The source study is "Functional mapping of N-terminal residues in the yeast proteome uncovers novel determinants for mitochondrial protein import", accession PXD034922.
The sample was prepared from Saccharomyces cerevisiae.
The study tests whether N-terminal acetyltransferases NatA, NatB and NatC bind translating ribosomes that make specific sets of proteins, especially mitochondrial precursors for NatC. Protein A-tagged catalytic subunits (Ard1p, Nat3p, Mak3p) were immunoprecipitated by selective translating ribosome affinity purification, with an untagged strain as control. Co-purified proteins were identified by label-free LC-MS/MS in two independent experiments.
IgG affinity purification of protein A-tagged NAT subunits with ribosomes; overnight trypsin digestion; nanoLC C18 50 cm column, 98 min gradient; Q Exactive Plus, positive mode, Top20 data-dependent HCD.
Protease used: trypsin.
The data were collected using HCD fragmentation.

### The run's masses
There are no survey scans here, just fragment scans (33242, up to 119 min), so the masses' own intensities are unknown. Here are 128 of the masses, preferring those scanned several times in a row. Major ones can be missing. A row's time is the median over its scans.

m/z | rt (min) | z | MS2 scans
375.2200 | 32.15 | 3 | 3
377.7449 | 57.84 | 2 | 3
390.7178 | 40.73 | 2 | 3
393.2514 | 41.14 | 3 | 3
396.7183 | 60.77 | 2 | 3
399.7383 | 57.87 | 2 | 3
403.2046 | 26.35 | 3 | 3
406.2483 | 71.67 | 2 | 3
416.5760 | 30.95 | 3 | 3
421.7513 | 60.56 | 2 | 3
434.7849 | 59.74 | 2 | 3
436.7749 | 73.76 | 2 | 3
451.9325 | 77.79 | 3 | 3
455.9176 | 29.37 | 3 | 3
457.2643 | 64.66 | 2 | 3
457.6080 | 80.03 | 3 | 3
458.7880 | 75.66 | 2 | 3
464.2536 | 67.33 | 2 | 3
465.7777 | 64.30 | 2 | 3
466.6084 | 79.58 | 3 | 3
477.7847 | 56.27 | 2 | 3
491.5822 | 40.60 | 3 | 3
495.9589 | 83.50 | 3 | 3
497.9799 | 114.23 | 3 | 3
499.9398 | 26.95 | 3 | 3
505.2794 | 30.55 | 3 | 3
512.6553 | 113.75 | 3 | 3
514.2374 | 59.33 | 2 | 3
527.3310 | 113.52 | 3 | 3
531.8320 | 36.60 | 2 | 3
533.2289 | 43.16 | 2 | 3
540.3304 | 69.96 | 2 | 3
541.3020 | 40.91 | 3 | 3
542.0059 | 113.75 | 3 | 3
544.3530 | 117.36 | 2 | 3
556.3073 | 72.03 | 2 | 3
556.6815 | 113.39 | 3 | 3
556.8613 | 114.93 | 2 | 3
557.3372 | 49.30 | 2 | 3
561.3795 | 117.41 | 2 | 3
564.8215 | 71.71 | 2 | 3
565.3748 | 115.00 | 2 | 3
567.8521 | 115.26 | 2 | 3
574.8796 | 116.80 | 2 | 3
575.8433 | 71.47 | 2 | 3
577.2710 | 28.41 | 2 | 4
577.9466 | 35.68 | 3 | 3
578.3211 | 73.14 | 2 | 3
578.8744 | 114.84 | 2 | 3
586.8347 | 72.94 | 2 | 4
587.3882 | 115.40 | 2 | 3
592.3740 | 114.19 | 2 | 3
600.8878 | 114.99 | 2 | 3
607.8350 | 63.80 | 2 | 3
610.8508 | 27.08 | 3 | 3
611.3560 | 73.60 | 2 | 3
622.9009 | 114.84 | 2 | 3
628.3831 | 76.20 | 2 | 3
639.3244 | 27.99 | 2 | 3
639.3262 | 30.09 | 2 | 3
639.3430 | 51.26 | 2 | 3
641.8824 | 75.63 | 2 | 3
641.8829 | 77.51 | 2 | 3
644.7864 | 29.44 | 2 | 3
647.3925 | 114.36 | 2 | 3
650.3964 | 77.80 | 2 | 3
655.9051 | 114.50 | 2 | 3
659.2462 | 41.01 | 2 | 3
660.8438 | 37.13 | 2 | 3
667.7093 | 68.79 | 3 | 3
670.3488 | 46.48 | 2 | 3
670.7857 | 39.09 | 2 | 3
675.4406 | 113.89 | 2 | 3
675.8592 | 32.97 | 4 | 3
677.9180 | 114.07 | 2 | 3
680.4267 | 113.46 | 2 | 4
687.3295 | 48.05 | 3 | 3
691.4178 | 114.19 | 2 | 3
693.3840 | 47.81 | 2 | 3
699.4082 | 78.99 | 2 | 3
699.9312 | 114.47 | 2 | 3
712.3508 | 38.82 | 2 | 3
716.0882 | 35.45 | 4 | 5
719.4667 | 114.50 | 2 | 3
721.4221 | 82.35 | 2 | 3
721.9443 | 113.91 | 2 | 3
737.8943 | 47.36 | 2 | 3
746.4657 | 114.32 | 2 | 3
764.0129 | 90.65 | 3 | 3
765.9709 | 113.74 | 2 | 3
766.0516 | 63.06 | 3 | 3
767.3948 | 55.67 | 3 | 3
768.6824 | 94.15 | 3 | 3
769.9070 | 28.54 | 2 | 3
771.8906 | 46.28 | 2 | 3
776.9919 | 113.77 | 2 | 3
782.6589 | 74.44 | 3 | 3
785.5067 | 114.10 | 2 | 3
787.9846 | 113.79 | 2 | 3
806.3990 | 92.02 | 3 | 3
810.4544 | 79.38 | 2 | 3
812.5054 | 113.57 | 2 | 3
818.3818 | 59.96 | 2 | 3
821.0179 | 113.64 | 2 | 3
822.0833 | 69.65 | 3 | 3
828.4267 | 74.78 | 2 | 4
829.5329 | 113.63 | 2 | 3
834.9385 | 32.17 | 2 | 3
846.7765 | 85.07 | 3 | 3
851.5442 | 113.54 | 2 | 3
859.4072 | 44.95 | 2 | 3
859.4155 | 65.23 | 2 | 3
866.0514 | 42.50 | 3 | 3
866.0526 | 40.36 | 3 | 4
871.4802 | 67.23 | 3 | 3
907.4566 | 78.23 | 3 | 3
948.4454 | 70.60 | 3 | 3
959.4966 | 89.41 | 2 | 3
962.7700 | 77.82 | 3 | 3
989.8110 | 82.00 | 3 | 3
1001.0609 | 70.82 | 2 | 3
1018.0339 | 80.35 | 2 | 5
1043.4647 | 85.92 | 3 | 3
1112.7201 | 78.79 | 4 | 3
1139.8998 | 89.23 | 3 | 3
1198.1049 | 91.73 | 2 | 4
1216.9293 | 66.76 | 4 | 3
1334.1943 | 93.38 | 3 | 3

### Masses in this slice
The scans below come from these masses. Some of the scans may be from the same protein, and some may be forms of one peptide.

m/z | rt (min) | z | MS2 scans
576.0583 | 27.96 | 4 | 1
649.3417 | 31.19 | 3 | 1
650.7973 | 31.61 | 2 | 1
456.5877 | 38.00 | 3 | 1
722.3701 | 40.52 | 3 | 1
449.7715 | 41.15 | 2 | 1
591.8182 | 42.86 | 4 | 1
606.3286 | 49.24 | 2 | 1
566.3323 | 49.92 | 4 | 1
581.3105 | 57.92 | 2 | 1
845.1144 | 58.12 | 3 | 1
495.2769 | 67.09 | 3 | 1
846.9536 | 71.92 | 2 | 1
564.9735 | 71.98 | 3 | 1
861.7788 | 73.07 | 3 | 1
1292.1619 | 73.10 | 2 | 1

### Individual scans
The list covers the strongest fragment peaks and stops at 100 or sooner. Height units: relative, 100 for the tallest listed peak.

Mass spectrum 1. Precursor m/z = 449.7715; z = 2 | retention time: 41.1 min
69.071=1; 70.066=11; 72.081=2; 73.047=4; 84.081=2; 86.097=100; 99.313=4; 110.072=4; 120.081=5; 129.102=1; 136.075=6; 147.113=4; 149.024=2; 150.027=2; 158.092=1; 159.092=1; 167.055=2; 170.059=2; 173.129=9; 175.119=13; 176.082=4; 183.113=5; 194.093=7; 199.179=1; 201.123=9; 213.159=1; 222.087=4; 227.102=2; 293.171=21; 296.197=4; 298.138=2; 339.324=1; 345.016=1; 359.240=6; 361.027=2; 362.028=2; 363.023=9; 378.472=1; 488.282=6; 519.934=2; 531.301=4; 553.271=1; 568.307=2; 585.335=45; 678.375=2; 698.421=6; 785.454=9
Suggested sequence: ISLPEALR - confident
Source protein: F-actin capping regulator BSP1 (BSP1, Q06604)
Ion assignments: 70.066 = imm P, 86.097 = imm L/I, 158.092 = y1-NH3, 173.129 = a2, 175.119 = y1, 183.113 = b2-H2O, 201.123 = b2, 227.102 = int. PE, 293.171 = y5^2, 296.197 = b3-H2O, 298.138 = int. PEA, 359.240 = y3, 488.282 = y4, 568.307 = y5-NH3, 585.335 = y5, 698.421 = y6, 785.454 = y7

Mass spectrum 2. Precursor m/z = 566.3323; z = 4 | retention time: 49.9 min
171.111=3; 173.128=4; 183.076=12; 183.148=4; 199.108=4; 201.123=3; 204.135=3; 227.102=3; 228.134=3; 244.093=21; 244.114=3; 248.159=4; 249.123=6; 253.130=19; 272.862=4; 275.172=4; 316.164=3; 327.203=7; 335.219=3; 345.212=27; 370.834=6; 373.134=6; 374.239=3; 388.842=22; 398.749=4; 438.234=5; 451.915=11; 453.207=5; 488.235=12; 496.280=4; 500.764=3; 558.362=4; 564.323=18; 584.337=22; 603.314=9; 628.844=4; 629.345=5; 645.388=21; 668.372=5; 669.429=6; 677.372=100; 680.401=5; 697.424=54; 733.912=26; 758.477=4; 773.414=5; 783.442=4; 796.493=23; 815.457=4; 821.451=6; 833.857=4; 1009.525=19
Suggested sequence: KVELNIVLPELRPVETSPTK - fairly confident
Source protein: F-actin capping regulator BSP1 (BSP1, Q06604)
Ion assignments: 171.111 = int. PT-CO, 199.108 = int. PT, 227.102 = int. PE, 228.134 = int. LN, 248.159 = y2, 327.203 = y3-H2O, 345.212 = y3, 398.749 = b7^2, 451.915 = y12^3, 564.323 = y10^2, 584.337 = b5, 628.844 = y11^2, 629.345 = y11^2+i, 668.372 = y12-H2O^2, 669.429 = a6, 677.372 = y12^2, 680.401 = b6-NH3, 697.424 = b6, 733.912 = y13^2, 783.442 = y14^2, 796.493 = b7

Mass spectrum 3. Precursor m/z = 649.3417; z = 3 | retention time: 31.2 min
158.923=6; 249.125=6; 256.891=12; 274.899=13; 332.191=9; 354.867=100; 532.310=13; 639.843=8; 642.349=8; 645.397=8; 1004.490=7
Suggested sequence: SKTEPVLESSNELSINAK - tentative
Source protein: F-actin capping regulator BSP1 (BSP1, Q06604), if the peptide is right
Ion assignments: 332.191 = y3, 532.310 = y5, 642.349 = b6, 645.397 = y6

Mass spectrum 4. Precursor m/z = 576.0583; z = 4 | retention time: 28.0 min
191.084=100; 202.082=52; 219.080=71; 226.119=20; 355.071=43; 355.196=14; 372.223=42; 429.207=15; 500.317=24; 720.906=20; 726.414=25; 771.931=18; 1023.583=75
Suggested sequence: SMLNSNLTTTSKPSLPEKPQK - fairly confident
Source protein: F-actin capping regulator BSP1 (BSP1, Q06604)
Ion assignments: 191.084 = a2, 202.082 = int. NS, 219.080 = b2, 226.119 = int. PQ, 355.196 = y3-NH3, 372.223 = y3, 429.207 = int. LNSN, 500.317 = y4, 720.906 = y13^2, 726.414 = y6, 1023.583 = y9

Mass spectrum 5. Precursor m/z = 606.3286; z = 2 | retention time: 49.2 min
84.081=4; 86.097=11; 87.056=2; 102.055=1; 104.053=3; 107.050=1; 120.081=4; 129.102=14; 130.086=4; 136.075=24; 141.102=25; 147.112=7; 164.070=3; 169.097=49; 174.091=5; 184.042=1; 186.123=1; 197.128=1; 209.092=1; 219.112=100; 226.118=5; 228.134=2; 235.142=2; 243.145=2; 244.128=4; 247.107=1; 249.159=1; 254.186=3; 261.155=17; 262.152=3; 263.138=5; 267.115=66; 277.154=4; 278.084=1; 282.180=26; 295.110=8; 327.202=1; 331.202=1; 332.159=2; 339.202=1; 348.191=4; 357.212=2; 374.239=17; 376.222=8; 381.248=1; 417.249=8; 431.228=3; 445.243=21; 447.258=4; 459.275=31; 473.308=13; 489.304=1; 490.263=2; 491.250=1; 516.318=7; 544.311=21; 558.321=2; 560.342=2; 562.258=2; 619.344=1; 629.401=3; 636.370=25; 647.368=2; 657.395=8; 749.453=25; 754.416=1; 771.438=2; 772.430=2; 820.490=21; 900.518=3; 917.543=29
Suggested sequence: YMPAIYVLNK - confident
Source protein: Ribosome-interacting GTPase 1 (RBG1, P39729)
Ion assignments: 84.081 = imm K-NH3, 86.097 = imm L/I, 87.056 = imm N, 104.053 = imm M, 129.102 = y1-H2O, 130.086 = y1-NH3, 136.075 = imm Y, 141.102 = int. PA-CO, 147.112 = y1, 169.097 = int. PA, 228.134 = int. LN, 235.142 = int. YV-CO, 243.145 = y2-H2O, 244.128 = y2-NH3, 249.159 = int. IY-CO, 261.155 = y2, 263.138 = int. YV, 267.115 = a2, 277.154 = int. IY, 282.180 = int. PAI, 295.110 = b2, 327.202 = int. VLN, 348.191 = int. AIY, 357.212 = y3-NH3, 374.239 = y3, 376.222 = int. IYV, 445.243 = int. PAIY, 447.258 = int. AIYV, 459.275 = y8^2, 473.308 = y4, 489.304 = int. IYVL, 490.263 = int. YVLN, 544.311 = int. PAIYV, 619.344 = y5-NH3, 636.370 = y5, 657.395 = int. PAIYVL, 749.453 = y6, 820.490 = y7, 900.518 = y8-NH3, 917.543 = y8

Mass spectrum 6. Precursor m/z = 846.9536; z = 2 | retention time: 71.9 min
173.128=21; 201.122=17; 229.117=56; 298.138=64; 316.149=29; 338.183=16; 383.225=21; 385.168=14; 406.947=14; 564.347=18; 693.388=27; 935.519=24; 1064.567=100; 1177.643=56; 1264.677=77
Suggested sequence: IDSLSIEELELLYR - confident
Source protein: Ribosome-interacting GTPase 1 (RBG1, P39729)
Ion assignments: 201.122 = a2, 229.117 = b2, 298.138 = b3-H2O, 316.149 = b3, 338.183 = y2, 564.347 = y4, 693.388 = y5, 935.519 = y7, 1064.567 = y8, 1177.643 = y9, 1264.677 = y10

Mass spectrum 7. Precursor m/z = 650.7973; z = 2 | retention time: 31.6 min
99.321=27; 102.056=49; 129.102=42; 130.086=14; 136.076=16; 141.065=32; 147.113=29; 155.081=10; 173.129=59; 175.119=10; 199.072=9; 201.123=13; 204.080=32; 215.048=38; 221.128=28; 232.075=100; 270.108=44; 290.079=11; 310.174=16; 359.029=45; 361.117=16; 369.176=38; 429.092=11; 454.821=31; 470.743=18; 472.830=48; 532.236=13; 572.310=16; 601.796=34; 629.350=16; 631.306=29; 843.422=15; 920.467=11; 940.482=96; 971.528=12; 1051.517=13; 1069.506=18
Suggested sequence: no confident match

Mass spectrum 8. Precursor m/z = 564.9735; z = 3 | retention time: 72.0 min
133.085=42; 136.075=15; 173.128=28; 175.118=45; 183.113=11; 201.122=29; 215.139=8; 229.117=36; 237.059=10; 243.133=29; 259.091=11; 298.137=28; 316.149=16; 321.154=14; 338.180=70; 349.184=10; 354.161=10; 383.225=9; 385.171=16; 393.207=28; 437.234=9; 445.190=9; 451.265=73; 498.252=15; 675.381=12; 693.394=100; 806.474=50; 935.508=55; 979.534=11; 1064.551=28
The same neutral mass as scan 6, in a different charge state and at about the same time. The peaks in common include that scan's b2, b3, y2, y5, y7 and y8.
Suggested sequence: IDSLSIEELELLYR - confident
Source protein: Ribosome-interacting GTPase 1 (RBG1, P39729)
Ion assignments: 136.075 = imm Y, 175.118 = y1, 201.122 = a2, 215.139 = int. IE-CO, 229.117 = b2, 243.133 = int. IE, 259.091 = int. EE, 298.137 = b3-H2O, 316.149 = b3, 321.154 = y2-NH3, 338.180 = y2, 451.265 = y3, 498.252 = b5-H2O, 675.381 = y5-H2O, 693.394 = y5, 806.474 = y6, 935.508 = y7, 1064.551 = y8

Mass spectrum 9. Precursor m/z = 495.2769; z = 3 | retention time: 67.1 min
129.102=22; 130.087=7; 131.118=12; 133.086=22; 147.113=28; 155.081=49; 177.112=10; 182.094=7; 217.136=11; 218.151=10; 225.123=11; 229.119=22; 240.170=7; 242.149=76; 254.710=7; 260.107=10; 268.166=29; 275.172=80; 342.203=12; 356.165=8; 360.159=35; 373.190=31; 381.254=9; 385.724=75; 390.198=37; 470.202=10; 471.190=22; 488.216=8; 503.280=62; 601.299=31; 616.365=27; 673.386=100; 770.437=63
Suggested sequence: IQMLDLPGIIDGAK - confident
Source protein: Ribosome-interacting GTPase 1 (RBG1, P39729)
Ion assignments: 129.102 = y1-H2O, 130.087 = y1-NH3, 147.113 = y1, 155.081 = int. PG, 218.151 = y2, 225.123 = b2-NH3, 229.119 = int. LD, 242.149 = b2, 260.107 = int. QM, 268.166 = int. LPG, 275.172 = y3, 342.203 = int. LDL, 356.165 = b3-NH3, 360.159 = int. MLD, 373.190 = b3, 385.724 = y8^2, 390.198 = y4, 488.216 = int. QMLD, 503.280 = y5, 601.299 = b5, 616.365 = y6, 673.386 = y7, 770.437 = y8

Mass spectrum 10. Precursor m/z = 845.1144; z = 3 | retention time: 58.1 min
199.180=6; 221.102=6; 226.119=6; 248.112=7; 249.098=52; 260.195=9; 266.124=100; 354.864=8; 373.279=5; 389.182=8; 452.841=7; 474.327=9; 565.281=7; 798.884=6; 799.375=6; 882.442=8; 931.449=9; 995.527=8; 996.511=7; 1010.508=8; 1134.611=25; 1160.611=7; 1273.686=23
Suggested sequence: HQPQYVGLSHILEDEDVVTILK - fairly confident
Source protein: Ribosome-interacting GTPase 1 (RBG1, P39729)
Ion assignments: 226.119 = int. QP, 248.112 = b2-H2O, 249.098 = b2-NH3, 260.195 = y2, 266.124 = b2, 373.279 = y3, 389.182 = int. PQY, 474.327 = y4, 565.281 = b10-H2O^2, 931.449 = b16^2, 1010.508 = b9, 1134.611 = y20^2, 1160.611 = y10, 1273.686 = y11

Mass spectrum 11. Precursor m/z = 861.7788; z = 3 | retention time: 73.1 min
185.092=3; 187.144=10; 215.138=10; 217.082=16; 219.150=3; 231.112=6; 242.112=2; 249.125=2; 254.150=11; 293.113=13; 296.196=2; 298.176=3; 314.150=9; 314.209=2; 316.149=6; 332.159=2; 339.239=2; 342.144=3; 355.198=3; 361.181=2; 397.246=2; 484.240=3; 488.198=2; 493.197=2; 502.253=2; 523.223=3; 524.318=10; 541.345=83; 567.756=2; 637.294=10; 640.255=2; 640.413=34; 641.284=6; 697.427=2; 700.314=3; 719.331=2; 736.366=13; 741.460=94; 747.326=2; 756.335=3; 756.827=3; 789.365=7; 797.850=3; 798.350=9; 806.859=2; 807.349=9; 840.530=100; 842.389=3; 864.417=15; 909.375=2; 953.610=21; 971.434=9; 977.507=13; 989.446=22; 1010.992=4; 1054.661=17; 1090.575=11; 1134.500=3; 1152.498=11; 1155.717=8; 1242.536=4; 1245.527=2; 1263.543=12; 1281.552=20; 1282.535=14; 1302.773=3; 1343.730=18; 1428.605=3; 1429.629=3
Suggested sequence: LTGTESEAAEYEFTTLVTVPGVIR - confident
Source protein: Ribosome-interacting GTPase 1 (RBG1, P39729)
Ion assignments: 187.144 = a2, 215.138 = b2, 217.082 = int. ES, 231.112 = int. FT-H2O, 249.125 = int. FT, 254.150 = b3-H2O, 293.113 = int. EY, 296.196 = int. TLV-H2O, 298.176 = int. TVP, 314.209 = int. TLV, 355.198 = b4-H2O, 397.246 = int. VTVP, 484.240 = b5-H2O, 502.253 = b5, 524.318 = y5-NH3, 541.345 = y5, 640.413 = y6, 700.314 = b7-H2O, 741.460 = y7, 789.365 = b8, 840.530 = y8, 842.389 = b9-H2O, 953.610 = y9, 971.434 = b10-H2O, 989.446 = b10, 1054.661 = y10, 1134.500 = b11-H2O, 1152.498 = b11, 1155.717 = y11, 1263.543 = b12-H2O, 1281.552 = b12, 1302.773 = y12, 1428.605 = b13

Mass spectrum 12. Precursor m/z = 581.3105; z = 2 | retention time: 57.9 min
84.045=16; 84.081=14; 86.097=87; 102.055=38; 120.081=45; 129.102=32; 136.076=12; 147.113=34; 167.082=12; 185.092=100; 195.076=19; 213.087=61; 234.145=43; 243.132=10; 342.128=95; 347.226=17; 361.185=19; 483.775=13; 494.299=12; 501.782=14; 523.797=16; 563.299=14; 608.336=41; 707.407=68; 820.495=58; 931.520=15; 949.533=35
Suggested sequence: DPELVNFLSK - confident
Source protein: F-actin capping regulator BSP1 (BSP1, Q06604)
Ion assignments: 84.045 = imm E-H2O, 84.081 = imm K-NH3, 86.097 = imm L/I, 102.055 = imm E, 120.081 = imm F, 129.102 = y1-H2O, 147.113 = y1, 185.092 = a2, 195.076 = b2-H2O, 213.087 = b2, 234.145 = y2, 243.132 = int. EL, 342.128 = b3, 347.226 = y3, 361.185 = int. VNF, 494.299 = y4, 523.797 = y9^2, 608.336 = y5, 707.407 = y6, 820.495 = y7, 931.520 = y8-H2O, 949.533 = y8

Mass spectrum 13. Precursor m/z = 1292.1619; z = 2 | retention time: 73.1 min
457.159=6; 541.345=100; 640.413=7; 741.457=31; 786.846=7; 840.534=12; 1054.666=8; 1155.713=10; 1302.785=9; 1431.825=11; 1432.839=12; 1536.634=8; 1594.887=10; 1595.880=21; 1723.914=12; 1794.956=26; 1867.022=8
The same neutral mass as scan 11, at another charge and at about the same time. Shared peaks include that scan's y5, y6, y7, y8, y10, y11 and y12.
Suggested sequence: LTGTESEAAEYEFTTLVTVPGVIR - fairly confident
Source protein: Ribosome-interacting GTPase 1 (RBG1, P39729)
Ion assignments: 541.345 = y5, 640.413 = y6, 741.457 = y7, 840.534 = y8, 1054.666 = y10, 1155.713 = y11, 1302.785 = y12, 1431.825 = y13, 1432.839 = y13+i, 1594.887 = y14, 1723.914 = y15, 1794.956 = y16

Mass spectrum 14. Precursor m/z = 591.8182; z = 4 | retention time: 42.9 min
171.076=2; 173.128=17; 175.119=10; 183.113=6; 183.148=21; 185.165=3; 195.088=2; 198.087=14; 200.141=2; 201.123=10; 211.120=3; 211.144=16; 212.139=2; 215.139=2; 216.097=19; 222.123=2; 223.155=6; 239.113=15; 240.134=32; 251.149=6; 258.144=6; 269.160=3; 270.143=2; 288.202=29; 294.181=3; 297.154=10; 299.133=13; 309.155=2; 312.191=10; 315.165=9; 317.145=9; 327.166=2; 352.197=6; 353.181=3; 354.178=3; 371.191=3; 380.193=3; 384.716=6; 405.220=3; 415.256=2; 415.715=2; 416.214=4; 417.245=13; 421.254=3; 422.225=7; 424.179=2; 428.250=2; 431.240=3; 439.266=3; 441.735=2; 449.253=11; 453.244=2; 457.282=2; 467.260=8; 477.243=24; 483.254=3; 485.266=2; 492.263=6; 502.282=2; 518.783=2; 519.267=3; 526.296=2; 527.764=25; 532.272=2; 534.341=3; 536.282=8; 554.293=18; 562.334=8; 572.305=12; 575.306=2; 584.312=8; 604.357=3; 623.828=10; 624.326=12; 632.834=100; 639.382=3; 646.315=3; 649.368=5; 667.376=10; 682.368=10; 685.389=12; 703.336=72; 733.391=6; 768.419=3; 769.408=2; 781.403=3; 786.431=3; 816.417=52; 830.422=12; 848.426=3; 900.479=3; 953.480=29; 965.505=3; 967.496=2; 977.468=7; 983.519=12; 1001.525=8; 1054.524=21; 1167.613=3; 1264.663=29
Suggested sequence: EKGGISITNTVPLTHLGNDEIR - confident
Source protein: Ribosome-interacting GTPase 1 (RBG1, P39729)
Ion assignments: 173.128 = int. IS-CO, 175.119 = y1, 183.113 = int. IS-H2O, 183.148 = int. PL-CO, 198.087 = int. TN-H2O, 201.123 = int. IS, 211.120 = int. TH-CO, 211.144 = int. PL, 215.139 = int. IT, 216.097 = int. TN, 223.155 = int. HL-CO, 239.113 = int. TH, 240.134 = b2-H2O, 251.149 = int. HL, 258.144 = b2, 288.202 = y2, 294.181 = int. PLT-H2O, 297.154 = b3-H2O, 299.133 = int. TNT-H2O, 312.191 = int. PLT, 315.165 = b3, 317.145 = int. TNT, 352.197 = int. LTH, 354.178 = b4-H2O, 384.716 = b8-H2O^2, 415.256 = int. ISIT, 416.214 = int. SITN, 417.245 = y3, 422.225 = y11^3, 441.735 = b9-H2O^2, 449.253 = int. PLTH, 467.260 = b5-H2O, 477.243 = y8^2, 485.266 = b5, 492.263 = b10-H2O^2, 527.764 = y9^2, 532.272 = y4, 554.293 = b6-H2O, 562.334 = int. PLTHL, 572.305 = b6, 575.306 = y10-H2O^2, 584.312 = y10^2, 623.828 = y11-H2O^2, 624.326 = y11-NH3^2, 632.834 = y11^2, 646.315 = y5, 667.376 = b7-H2O, 682.368 = y12^2, 685.389 = b7, 703.336 = y6, 768.419 = b8-H2O, 769.408 = b8-NH3, 781.403 = y14-NH3^2, 786.431 = b8, 816.417 = y7, 900.479 = b9, 953.480 = y8, 965.505 = b19-H2O^2, 983.519 = b10-H2O, 1001.525 = b10, 1054.524 = y9, 1167.613 = y10, 1264.663 = y11

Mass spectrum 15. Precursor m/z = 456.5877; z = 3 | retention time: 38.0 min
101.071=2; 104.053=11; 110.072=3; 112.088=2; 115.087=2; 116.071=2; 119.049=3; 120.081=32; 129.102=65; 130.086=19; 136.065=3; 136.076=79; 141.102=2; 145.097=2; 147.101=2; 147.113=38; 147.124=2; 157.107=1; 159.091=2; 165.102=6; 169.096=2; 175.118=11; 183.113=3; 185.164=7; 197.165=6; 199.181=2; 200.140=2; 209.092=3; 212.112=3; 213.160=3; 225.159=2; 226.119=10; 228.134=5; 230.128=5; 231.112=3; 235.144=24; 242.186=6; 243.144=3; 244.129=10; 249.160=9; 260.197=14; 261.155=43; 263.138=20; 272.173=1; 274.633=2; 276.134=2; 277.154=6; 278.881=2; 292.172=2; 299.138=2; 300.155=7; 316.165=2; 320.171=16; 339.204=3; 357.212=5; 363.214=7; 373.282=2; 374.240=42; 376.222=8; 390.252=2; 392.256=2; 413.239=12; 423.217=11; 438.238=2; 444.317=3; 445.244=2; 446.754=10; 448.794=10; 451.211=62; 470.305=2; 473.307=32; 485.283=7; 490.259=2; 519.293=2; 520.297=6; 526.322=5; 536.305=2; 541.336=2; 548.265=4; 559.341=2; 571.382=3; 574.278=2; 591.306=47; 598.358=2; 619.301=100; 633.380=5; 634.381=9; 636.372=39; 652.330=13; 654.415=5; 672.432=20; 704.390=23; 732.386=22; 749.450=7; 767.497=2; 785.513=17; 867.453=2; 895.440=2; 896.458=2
Compared with scan 5, this peptide measures about 156.10 Da heavier. Recurring here: that scan's y1, y2, y3, y4, y5 and y6. Shifted by that mass: scan 5's b2 to 451.211 (b3 here).
Suggested sequence: RYMPAIYVLNK - confident
Source protein: Ribosome-interacting GTPase 1 (RBG1, P39729)
Ion assignments: 104.053 = imm M, 112.088 = imm R-NH3, 129.102 = y1-H2O, 130.086 = y1-NH3, 136.076 = imm Y, 141.102 = int. PA-CO, 147.113 = y1, 169.096 = int. PA, 185.164 = int. VL-CO, 200.140 = int. LN-CO, 213.160 = int. VL, 228.134 = int. LN, 235.144 = int. YV-CO, 243.144 = y2-H2O, 244.129 = y2-NH3, 249.160 = int. IY-CO, 261.155 = y2, 263.138 = int. YV, 274.633 = b4^2, 277.154 = int. IY, 292.172 = a2, 320.171 = b2, 357.212 = y3-NH3, 374.240 = y3, 376.222 = int. IYV, 423.217 = a3, 445.244 = int. PAIY, 451.211 = b3, 473.307 = y4, 548.265 = b4, 591.306 = a5, 619.301 = b5, 636.372 = y5, 704.390 = a6, 732.386 = b6, 749.450 = y6, 867.453 = a7, 895.440 = b7

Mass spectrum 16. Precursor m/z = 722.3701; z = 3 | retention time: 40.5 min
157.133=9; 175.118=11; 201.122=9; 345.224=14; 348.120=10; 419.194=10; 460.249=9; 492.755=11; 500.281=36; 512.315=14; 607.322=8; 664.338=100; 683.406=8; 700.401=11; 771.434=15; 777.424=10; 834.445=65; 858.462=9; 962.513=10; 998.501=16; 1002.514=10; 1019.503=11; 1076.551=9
Suggested sequence: RELLTSASSGSGGGAGIGFDVAR - confident
Source protein: Ribosome-interacting GTPase 1 (RBG1, P39729)
Ion assignments: 175.118 = y1, 345.224 = y3, 419.194 = int. GFDV, 460.249 = y4, 492.755 = b10-H2O^2, 512.315 = b4, 607.322 = y5, 664.338 = y6, 700.401 = b6, 771.434 = b7, 777.424 = y7, 834.445 = y8, 858.462 = b8, 962.513 = y10, 1002.514 = b10, 1076.551 = y12

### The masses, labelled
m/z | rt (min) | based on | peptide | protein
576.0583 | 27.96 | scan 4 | SMLNSNLTTTSKPSLPEKPQK | BSP1
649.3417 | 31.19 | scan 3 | SKTEPVLESSNELSINAK (uncertain) | BSP1, if the peptide is right
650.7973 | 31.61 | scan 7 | unknown | -
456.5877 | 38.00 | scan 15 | RYMPAIYVLNK | RBG1
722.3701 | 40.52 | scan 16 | RELLTSASSGSGGGAGIGFDVAR | RBG1
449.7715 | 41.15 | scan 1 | ISLPEALR | BSP1
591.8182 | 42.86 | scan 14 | EKGGISITNTVPLTHLGNDEIR | RBG1
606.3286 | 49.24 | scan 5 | YMPAIYVLNK | RBG1
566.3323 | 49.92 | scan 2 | KVELNIVLPELRPVETSPTK | BSP1
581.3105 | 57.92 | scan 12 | DPELVNFLSK | BSP1
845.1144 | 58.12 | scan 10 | HQPQYVGLSHILEDEDVVTILK | RBG1
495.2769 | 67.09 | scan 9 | IQMLDLPGIIDGAK | RBG1
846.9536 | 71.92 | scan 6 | IDSLSIEELELLYR | RBG1
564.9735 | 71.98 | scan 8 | IDSLSIEELELLYR | RBG1
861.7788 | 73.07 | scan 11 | LTGTESEAAEYEFTTLVTVPGVIR | RBG1
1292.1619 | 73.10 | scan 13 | LTGTESEAAEYEFTTLVTVPGVIR | RBG1

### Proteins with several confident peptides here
- Scans 1, 2, 4 and 12: 4 peptides of F-actin capping regulator BSP1 (BSP1, Q06604). These scans cover residues 7-16, 324-344, 363-382 and 479-486 of its 576 residues. Scan 3 may belong here too.
- Scans 5, 6, 8, 9, 10, 11, 13, 14, 15 and 16: 8 peptides of Ribosome-interacting GTPase 1 (RBG1, P39729). These scans cover residues 40-62, 85-108, 114-127, 186-207, 241-265 and 347-368 of its 369 residues.